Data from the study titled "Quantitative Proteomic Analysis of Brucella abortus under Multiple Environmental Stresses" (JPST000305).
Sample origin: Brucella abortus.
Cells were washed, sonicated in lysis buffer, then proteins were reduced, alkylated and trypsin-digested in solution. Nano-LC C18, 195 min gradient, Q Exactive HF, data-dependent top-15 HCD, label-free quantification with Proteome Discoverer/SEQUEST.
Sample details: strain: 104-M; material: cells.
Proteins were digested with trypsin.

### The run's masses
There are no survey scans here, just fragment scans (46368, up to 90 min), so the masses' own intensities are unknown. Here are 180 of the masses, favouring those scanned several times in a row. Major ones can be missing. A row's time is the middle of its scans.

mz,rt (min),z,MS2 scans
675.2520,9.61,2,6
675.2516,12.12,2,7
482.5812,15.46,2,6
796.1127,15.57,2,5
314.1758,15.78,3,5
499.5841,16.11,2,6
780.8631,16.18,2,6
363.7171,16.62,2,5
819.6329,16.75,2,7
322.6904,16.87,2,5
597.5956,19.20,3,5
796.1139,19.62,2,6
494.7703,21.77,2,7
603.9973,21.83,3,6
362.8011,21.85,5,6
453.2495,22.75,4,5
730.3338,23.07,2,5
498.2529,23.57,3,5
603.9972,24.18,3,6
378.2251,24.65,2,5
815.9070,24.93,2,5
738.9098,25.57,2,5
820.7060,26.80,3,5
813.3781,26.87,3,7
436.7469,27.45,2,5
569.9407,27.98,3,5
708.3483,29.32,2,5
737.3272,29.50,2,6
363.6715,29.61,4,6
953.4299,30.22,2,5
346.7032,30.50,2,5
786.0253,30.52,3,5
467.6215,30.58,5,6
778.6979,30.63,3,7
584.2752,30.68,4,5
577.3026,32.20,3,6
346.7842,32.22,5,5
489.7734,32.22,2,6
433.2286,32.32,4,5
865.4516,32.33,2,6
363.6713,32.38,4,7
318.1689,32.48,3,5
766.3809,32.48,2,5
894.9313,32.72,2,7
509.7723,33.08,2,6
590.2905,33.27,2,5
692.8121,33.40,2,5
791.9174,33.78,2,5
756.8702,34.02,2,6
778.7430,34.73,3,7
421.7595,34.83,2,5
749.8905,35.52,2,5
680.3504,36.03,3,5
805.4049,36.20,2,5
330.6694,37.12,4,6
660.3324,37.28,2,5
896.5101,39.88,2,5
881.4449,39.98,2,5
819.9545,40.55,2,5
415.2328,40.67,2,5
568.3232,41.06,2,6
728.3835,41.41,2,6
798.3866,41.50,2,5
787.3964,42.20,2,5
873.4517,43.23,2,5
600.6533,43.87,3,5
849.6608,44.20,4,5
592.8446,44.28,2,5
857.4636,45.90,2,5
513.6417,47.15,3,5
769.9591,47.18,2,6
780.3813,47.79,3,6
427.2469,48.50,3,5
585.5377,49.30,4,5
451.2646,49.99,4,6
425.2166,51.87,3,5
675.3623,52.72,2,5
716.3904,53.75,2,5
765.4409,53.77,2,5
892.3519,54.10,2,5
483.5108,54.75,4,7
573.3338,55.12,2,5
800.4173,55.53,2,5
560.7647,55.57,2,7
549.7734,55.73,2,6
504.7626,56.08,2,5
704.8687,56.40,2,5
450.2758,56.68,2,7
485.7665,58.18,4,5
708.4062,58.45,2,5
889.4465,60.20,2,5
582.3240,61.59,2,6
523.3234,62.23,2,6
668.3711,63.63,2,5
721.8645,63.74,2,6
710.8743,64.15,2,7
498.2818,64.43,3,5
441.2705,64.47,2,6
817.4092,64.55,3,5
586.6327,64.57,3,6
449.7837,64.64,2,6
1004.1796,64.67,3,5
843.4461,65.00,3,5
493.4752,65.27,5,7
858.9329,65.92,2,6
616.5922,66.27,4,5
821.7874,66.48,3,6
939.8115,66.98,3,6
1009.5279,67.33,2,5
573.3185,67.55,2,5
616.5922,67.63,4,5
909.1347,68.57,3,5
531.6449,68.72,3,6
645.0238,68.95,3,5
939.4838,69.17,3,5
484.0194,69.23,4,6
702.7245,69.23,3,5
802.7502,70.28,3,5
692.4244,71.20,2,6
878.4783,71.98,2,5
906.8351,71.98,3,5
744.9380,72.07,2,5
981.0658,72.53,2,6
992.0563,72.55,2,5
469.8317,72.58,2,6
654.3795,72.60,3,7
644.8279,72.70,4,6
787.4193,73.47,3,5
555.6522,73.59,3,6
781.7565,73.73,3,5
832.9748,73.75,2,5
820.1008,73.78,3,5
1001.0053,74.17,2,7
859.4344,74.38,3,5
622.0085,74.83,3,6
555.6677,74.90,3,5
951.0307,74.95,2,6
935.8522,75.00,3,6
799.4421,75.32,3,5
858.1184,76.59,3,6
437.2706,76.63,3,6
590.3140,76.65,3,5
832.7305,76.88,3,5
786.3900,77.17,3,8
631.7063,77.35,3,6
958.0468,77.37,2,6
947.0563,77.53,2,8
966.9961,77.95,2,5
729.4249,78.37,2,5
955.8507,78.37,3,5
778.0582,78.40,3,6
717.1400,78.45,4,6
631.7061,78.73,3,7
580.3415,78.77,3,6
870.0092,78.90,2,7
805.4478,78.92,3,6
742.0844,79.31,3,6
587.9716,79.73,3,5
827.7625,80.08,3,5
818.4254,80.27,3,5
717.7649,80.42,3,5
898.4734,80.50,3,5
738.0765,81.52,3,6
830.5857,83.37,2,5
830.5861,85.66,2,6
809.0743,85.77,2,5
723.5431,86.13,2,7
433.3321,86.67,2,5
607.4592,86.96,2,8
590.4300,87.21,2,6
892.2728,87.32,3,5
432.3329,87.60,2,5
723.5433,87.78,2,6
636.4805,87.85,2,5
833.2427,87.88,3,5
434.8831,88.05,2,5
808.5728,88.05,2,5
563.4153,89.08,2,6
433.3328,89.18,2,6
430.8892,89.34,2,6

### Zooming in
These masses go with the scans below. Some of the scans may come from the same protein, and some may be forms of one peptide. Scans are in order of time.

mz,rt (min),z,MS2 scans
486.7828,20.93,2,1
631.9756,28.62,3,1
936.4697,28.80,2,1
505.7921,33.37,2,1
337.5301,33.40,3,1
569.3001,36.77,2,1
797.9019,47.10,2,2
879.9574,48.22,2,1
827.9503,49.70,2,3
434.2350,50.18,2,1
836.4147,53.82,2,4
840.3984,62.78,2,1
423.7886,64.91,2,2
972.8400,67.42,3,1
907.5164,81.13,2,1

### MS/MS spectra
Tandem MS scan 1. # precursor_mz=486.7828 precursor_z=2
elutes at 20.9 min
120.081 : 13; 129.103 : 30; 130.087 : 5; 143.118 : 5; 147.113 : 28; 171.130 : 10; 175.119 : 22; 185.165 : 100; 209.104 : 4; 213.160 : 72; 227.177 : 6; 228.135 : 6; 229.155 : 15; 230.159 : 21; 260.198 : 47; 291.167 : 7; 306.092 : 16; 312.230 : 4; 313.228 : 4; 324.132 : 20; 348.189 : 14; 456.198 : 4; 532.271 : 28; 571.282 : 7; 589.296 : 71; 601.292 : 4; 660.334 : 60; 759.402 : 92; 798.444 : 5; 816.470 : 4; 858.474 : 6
Interpreted peaks: {"147.113": "y1 +K", "291.167": "y3 +SG", "348.189": "y4 +G", "532.271": "y6 +PS", "589.296": "y7 +G", "660.334": "y8 +A", "759.402": "y9 +V", "858.474": "y10 +V", "213.160": "b2 +IV", "312.230": "b3 +V", "129.103": "y1-H2O", "130.087": "y1-NH3", "571.282": "y7-H2O", "185.165": "a2", "228.135": "int VAG"}
ID: IVVAGPSGSGK selected as M+1 (99%)

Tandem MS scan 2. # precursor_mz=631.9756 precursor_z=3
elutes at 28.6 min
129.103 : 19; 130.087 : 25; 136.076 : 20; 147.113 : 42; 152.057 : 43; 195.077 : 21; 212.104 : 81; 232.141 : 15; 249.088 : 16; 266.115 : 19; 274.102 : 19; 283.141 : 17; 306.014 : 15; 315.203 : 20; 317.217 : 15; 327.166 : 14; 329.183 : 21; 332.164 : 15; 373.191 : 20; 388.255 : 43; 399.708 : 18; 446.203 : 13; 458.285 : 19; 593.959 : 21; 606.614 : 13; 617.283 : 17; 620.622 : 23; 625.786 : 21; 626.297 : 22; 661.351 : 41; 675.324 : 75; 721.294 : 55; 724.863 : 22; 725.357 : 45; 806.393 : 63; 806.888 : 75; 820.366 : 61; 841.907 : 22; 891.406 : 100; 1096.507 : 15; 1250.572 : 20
Interpreted peaks: no ion series assigned
ID: no peptide assigned

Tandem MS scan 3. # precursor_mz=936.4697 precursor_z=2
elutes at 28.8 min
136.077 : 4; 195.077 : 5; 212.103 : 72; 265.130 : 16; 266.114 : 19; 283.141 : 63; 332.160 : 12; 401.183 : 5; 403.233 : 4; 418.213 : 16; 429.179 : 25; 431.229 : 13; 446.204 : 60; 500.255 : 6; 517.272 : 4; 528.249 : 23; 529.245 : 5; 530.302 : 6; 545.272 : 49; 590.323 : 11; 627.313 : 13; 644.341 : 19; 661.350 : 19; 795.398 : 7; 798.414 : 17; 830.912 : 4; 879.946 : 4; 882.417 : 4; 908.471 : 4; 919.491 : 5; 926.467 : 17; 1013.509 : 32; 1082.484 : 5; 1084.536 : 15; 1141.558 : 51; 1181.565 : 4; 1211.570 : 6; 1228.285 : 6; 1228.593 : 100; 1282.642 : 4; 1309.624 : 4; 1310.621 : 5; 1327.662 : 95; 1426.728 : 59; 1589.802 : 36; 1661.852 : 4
Interpreted peaks: {"590.323": "y6", "661.350": "y7 +A", "798.414": "y8 +H", "926.467": "y10 +GA", "1013.509": "y11 +S", "1084.536": "y12 +A", "1141.558": "y13 +G", "1228.593": "y14 +S", "1327.662": "y15 +V", "1426.728": "y16 +V", "1589.802": "y17 +Y", "795.398": "y17++", "830.912": "y18++ +A", "212.103": "b2 +NP", "283.141": "b3 +A", "446.204": "b4 +Y", "545.272": "b5 +V", "644.341": "b6 +V", "1211.570": "b13", "908.471": "y10-H2O", "1310.621": "y15-NH3", "195.077": "b2-NH3", "265.130": "b3-H2O", "266.114": "b3-NH3", "429.179": "b4-NH3", "528.249": "b5-NH3", "627.313": "b6-NH3", "332.160": "int PAY", "431.229": "int PAYV", "530.302": "int PAYVV", "136.077": "imm Y"}
ID: NPAYVVSGASGAHAATAAEK (99%)

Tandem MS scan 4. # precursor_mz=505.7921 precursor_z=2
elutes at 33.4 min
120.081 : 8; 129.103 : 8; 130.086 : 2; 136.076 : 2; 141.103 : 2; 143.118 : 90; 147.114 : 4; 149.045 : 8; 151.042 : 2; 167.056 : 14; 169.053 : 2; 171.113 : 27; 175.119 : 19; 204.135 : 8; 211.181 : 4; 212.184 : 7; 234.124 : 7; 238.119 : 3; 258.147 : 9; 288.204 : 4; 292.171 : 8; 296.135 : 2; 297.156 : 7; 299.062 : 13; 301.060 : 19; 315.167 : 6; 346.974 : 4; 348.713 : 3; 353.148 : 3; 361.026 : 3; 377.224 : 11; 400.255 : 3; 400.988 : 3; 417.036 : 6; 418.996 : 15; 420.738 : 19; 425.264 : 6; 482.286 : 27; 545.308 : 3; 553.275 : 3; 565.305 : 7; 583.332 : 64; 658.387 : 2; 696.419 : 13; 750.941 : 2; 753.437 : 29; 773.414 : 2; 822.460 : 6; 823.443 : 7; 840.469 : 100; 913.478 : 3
Interpreted peaks: {"175.119": "y1 +R", "288.204": "y2 +L", "425.264": "y3 +H", "482.286": "y4 +G", "583.332": "y5 +T", "292.171": "y5++", "696.419": "y6 +L", "348.713": "y6++", "753.437": "y7 +G", "377.224": "y7++", "840.469": "y8 +S", "420.738": "y8++", "171.113": "b2 +GI", "258.147": "b3 +S", "315.167": "b4 +G", "822.460": "y8-H2O", "823.443": "y8-NH3", "297.156": "b4-H2O", "143.118": "a2", "296.135": "int TGH"}
ID: GISGLTGHLR (99%)

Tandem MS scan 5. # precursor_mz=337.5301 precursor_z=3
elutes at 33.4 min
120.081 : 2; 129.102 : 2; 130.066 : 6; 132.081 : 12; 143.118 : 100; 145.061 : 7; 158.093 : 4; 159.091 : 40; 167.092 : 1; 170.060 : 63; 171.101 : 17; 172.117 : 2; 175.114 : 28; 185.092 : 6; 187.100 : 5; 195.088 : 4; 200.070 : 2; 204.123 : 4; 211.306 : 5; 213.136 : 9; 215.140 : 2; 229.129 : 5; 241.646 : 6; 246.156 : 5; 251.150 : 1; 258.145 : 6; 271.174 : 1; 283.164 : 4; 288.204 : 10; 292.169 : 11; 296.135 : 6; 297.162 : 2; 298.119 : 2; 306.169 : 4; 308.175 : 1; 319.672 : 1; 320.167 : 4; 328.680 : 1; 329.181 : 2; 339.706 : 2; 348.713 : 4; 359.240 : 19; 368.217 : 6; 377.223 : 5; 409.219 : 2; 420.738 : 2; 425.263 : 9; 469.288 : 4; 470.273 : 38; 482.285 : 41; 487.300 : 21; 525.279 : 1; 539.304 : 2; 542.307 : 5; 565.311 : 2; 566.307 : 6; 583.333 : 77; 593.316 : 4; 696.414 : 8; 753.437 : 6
The same neutral mass as scan 4, at another charge and at about the same time. Shared peaks include scan 4's y4, y5, y5++, y6, y6++, y7, y7++ and y8++.
Interpreted peaks: {"288.204": "y2 +LR", "425.263": "y3 +H", "213.136": "y3++", "482.285": "y4 +G", "241.646": "y4++", "583.333": "y5 +T", "292.169": "y5++", "696.414": "y6 +L", "348.713": "y6++", "753.437": "y7 +G", "377.223": "y7++", "420.738": "y8++ +S", "258.145": "b3 +GIS", "158.093": "y1-NH3", "271.174": "y2-NH3", "566.307": "y5-NH3", "283.164": "y5-H2O++", "339.706": "y6-H2O++", "368.217": "y7-H2O++", "143.118": "a2", "145.061": "int SG", "167.092": "int GH-CO", "195.088": "int GH", "215.140": "int LT", "251.150": "int HL", "296.135": "int TGH", "329.181": "int GLTG", "409.219": "int LTGH"}
ID: GISGLTGHLR (99%)

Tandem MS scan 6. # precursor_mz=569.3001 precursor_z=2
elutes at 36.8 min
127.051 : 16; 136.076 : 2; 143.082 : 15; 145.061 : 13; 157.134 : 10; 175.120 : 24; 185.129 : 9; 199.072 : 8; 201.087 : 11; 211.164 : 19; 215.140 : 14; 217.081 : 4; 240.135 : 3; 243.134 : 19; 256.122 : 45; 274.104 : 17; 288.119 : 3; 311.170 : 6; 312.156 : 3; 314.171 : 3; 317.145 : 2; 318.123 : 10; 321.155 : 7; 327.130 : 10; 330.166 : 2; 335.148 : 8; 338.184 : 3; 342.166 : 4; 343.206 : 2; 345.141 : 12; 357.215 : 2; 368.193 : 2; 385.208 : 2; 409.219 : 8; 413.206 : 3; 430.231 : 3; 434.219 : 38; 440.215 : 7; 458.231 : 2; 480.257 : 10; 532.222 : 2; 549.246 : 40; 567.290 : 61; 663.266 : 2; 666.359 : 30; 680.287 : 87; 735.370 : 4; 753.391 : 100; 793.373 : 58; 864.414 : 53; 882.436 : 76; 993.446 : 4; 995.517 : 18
Interpreted peaks: {"175.120": "y1 +R", "338.184": "y2 +Y", "409.219": "y3 +A", "480.257": "y4 +A", "567.290": "y5 +S", "666.359": "y6 +V", "753.391": "y7 +S", "882.436": "y8 +E", "995.517": "y9 +L", "143.082": "b2 +AA", "385.208": "b4 +LE", "321.155": "y2-NH3", "368.193": "y7-H2O++", "357.215": "a4", "157.134": "int AL-CO", "185.129": "int AL", "199.072": "int ES-H2O", "215.140": "int LE-CO", "217.081": "int ES", "243.134": "int LE", "312.156": "int LES-H2O", "314.171": "int ALE", "330.166": "int LES", "136.076": "imm Y"}
ID: AALESVSAAYR (99%)
Likely interfering peptide: GSEALMDVC[+57.0215]R/2 at m/z 569.26, with b2 145.061, b3 274.104, y2 335.148, b4 345.141, y3 434.219, y4 549.246, y5 680.287, y6 793.373, y7 864.414, y8 993.446

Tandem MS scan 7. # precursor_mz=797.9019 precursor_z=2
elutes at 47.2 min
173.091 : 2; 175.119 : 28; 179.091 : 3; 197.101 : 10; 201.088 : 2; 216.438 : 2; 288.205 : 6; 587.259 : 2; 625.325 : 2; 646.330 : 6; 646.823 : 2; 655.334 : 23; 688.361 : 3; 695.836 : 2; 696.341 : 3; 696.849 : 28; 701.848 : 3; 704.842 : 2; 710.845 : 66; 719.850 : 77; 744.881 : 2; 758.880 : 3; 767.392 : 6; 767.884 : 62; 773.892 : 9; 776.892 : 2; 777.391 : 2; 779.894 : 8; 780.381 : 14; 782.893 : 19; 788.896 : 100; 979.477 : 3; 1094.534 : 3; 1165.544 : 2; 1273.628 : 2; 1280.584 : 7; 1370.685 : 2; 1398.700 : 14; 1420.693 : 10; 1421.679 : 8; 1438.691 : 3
Interpreted peaks: no ion series assigned
ID: none found

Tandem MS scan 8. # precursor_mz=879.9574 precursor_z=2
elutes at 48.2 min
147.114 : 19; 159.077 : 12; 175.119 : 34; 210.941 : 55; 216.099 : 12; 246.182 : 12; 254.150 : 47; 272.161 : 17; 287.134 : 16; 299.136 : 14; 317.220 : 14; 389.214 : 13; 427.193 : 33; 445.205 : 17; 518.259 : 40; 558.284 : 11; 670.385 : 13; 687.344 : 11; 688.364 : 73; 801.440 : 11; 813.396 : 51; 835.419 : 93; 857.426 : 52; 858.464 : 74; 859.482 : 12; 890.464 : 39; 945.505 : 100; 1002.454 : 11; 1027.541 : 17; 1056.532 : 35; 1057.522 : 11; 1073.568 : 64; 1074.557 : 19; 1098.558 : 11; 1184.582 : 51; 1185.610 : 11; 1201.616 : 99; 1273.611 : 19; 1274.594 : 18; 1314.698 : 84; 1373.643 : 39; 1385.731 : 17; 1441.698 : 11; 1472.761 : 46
Interpreted peaks: {"175.119": "y1 +R", "389.214": "y3 +VD", "518.259": "y4 +E", "688.364": "y6 +GI", "801.440": "y7 +I", "858.464": "y8 +G", "945.505": "y9 +S", "1073.568": "y10 +Q", "1201.616": "y11 +Q", "1314.698": "y12 +L", "1385.731": "y13 +A", "1472.761": "y14 +S", "159.077": "b2 +SA", "287.134": "b3 +Q", "445.205": "b5 +SA", "558.284": "b6 +L", "1056.532": "y10-NH3", "1184.582": "y11-NH3", "427.193": "b5-H2O", "216.099": "int QS", "254.150": "int SAL-H2O", "272.161": "int SAL"}
ID: SAQSALQQSGIGIEVDR (99%)

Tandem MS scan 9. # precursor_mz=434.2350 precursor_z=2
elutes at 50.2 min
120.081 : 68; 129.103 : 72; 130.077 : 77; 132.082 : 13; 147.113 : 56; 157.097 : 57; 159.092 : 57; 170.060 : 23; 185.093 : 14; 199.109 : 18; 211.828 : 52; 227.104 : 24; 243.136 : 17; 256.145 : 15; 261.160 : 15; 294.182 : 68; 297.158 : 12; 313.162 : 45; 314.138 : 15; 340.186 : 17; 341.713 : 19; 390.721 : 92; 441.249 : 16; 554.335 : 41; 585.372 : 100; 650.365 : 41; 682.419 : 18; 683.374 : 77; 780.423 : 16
Interpreted peaks: {"147.113": "y1 +K", "294.182": "y2 +F", "441.249": "y3 +F", "554.335": "y4 +L", "683.374": "y5 +E", "780.423": "y6 +P", "390.721": "y6++", "185.093": "b2 +SP", "314.138": "b3 +E", "129.103": "y1-H2O", "157.097": "a2", "199.109": "int PE-CO", "227.104": "int PE", "243.136": "int EL", "261.160": "int LF", "340.186": "int PEL", "120.081": "imm F"}
ID: SPELFFK (99%)

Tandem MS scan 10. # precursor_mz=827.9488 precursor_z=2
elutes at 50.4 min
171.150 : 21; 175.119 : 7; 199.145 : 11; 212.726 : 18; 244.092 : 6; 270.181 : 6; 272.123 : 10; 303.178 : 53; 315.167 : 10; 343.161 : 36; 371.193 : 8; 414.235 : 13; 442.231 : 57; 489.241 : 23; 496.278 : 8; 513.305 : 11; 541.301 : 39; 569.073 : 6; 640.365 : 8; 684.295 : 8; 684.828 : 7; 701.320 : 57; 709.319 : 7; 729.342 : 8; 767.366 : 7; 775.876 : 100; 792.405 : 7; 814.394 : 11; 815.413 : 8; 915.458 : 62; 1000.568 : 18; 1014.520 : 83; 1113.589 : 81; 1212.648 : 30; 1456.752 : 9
Interpreted peaks: no ion series assigned
ID: unassigned
Seems to contain ions of: VVGDAVVVTIPDADQR/2 at m/z 827.45, with y1 175.119, b2 199.145, y2 303.178, b4 371.193, b5 442.231, y4 489.241, b6 541.301, b7 640.365, y6 701.320, y8 915.458, y9 1014.520, y10 1113.589

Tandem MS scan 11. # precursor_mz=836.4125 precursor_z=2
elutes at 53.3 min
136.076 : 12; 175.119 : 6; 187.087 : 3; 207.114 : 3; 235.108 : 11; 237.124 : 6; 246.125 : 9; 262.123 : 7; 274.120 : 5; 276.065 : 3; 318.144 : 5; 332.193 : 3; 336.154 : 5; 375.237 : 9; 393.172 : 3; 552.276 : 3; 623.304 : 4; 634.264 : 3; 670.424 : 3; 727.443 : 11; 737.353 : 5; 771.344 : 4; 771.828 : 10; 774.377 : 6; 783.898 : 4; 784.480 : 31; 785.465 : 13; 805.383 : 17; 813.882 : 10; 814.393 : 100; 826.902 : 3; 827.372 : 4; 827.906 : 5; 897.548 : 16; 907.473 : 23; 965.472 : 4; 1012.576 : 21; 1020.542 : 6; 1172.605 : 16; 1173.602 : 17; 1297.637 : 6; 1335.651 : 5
Interpreted peaks: {"175.119": "y1 +R", "375.237": "y3 +LS", "670.424": "y6 +PVV", "727.443": "y7 +G", "897.548": "y9 +LG", "1012.576": "y10 +D", "1172.605": "y11 +C[+57.0215]", "1335.651": "y12 +Y", "235.108": "b2 +YA", "336.154": "b3 +T", "318.144": "b3-H2O", "207.114": "a2", "826.902": "parent-H2O++", "136.076": "imm Y", "1173.602": "y11 iso1"}
ID: YATYC[+57.0215]DLGGPVVLSR selected as M+1 (90%)

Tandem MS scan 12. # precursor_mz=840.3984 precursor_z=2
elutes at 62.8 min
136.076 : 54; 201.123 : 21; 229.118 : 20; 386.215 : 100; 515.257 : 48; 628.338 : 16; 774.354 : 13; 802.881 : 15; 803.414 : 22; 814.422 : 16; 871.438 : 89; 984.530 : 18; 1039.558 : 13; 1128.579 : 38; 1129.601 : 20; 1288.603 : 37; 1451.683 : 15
Interpreted peaks: {"386.215": "y4", "515.257": "y5 +E", "628.338": "y6 +I", "814.422": "y7 +W", "871.438": "y8 +G", "984.530": "y9 +L", "1128.579": "y11 +GS", "1288.603": "y12 +C[+57.0215]", "1451.683": "y13 +Y", "229.118": "b2 +DI", "774.354": "y14-NH3++", "201.123": "a2", "136.076": "imm Y"}
ID: DIYC[+57.0215]GSLGWIEPGGR (99%)

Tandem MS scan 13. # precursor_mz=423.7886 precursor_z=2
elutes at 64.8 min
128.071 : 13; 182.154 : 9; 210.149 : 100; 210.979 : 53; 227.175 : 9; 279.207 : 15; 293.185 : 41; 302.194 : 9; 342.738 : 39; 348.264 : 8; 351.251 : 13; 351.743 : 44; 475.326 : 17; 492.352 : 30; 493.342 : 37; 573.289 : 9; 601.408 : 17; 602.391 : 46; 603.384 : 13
Interpreted peaks: no ion series assigned
ID: unassigned

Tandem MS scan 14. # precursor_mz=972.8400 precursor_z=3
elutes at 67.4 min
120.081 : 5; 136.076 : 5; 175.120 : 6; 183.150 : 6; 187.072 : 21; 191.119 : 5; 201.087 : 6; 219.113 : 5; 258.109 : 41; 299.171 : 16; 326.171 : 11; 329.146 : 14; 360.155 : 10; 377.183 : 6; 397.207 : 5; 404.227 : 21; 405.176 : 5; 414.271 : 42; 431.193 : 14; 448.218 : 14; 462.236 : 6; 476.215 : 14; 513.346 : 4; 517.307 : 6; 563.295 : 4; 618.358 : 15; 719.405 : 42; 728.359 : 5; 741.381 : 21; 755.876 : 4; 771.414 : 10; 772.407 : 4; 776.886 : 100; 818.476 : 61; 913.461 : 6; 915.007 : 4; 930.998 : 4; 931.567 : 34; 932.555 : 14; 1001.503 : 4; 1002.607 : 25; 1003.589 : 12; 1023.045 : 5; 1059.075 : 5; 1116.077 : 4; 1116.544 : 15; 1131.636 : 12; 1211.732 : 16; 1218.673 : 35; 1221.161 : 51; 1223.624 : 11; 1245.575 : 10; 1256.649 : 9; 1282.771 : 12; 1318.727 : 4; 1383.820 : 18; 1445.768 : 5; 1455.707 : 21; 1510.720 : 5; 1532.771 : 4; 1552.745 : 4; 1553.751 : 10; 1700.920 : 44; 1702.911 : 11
Interpreted peaks: {"175.120": "y1 +R", "404.227": "y4 +GAT", "517.307": "y5 +I", "618.358": "y6 +T", "719.405": "y7 +T", "818.476": "y8 +V", "931.567": "y9 +I", "1002.607": "y10 +A", "1131.636": "y11 +E", "1218.673": "y12 +S", "1445.768": "y15 +GAV", "1700.920": "y18 +PAS", "915.007": "y19++ +K", "1023.045": "y21++ +SE", "1116.077": "y23++ +DA", "1221.161": "y25++ +PL", "1256.649": "y26++ +A", "187.072": "b2 +GE", "258.109": "b3 +A", "405.176": "b4 +F", "476.215": "b5 +A", "1510.720": "b16-H2O", "755.876": "b16-H2O++", "377.183": "a4", "448.218": "a5", "191.119": "int AF-CO", "201.087": "int EA", "219.113": "int AF", "326.171": "int PLD", "397.207": "int APLD", "120.081": "imm F"}
ID: GEAFAPLDASEKPASGAVSEAIVTTIGATR (99%)

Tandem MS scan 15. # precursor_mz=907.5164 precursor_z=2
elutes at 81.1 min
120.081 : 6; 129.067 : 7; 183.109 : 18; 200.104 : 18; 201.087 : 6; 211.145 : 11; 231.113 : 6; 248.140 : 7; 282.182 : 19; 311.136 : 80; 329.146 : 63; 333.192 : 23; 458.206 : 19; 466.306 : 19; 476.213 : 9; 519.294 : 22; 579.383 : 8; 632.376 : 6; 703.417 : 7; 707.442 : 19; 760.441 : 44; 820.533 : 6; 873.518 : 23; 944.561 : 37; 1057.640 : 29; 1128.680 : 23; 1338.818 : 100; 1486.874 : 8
Interpreted peaks: {"333.192": "y2 +WK", "519.294": "y4 +SV", "632.376": "y5 +I", "703.417": "y6 +A", "760.441": "y7 +G", "873.518": "y8 +L", "944.561": "y9 +A", "1057.640": "y10 +L", "1128.680": "y11 +A", "1338.818": "y13 +PL", "201.087": "b2 +EA", "329.146": "b3 +Q", "476.213": "b4 +F", "311.136": "b3-H2O", "458.206": "b4-H2O", "129.067": "int GA", "200.104": "int AQ", "211.145": "int PL", "282.182": "int PLA", "466.306": "int PLALA", "579.383": "int PLALAL", "120.081": "imm F"}
ID: EAQFPLALALGAISVWK (99%)

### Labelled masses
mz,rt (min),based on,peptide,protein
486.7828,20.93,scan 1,IVVAGPSGSGK selected as M+1,"Amino acid ABC transporter, ATP-binding protein (Q57E04)"
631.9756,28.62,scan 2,unlabelled,-
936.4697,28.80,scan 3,NPAYVVSGASGAHAATAAEK,3-oxoacyl-[acyl-carrier-protein] synthase 1 (Q57DQ2)
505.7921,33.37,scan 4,GISGLTGHLR,3-oxoacyl-[acyl-carrier-protein] synthase 1 (Q57DQ2)
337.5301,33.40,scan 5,GISGLTGHLR,3-oxoacyl-[acyl-carrier-protein] synthase 1 (Q57DQ2)
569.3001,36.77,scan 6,AALESVSAAYR,3-oxoacyl-[acyl-carrier-protein] synthase 1 (Q57DQ2)
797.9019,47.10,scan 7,unlabelled,-
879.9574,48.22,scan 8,SAQSALQQSGIGIEVDR,"Amino acid ABC transporter, ATP-binding protein (Q57E04)"
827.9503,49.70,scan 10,unlabelled,-
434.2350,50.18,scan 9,SPELFFK,"Para-aminobenzoate synthase, component I (Q57A03)"
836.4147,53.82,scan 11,YATYC[+57.0215]DLGGPVVLSR selected as M+1,"Para-aminobenzoate synthase, component I (Q57A03)"
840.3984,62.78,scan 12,DIYC[+57.0215]GSLGWIEPGGR,"Para-aminobenzoate synthase, component I (Q57A03)"
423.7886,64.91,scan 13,unlabelled,-
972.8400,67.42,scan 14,GEAFAPLDASEKPASGAVSEAIVTTIGATR,3-oxoacyl-[acyl-carrier-protein] synthase 1 (Q57DQ2)
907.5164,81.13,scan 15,EAQFPLALALGAISVWK,3-oxoacyl-[acyl-carrier-protein] synthase 1 (Q57DQ2)

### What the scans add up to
- Scans 1 and 8: 2 peptides of Amino acid ABC transporter, ATP-binding protein (BruAb1_0762, Q57E04). These scans cover residues 2-18 and 58-68 of its 269 residues.
- Scans 3, 4, 5, 6, 14 and 15: 5 peptides of 3-oxoacyl-[acyl-carrier-protein] synthase 1 (BruAb1_0866, Q57DQ2). These scans cover residues 296-383 of its 393 residues.
- Scans 9, 11 and 12: 3 peptides of Para-aminobenzoate synthase, component I (BruAb2_0080, Q57A03). These scans cover residues 168-189 and 316-330 of its 389 residues.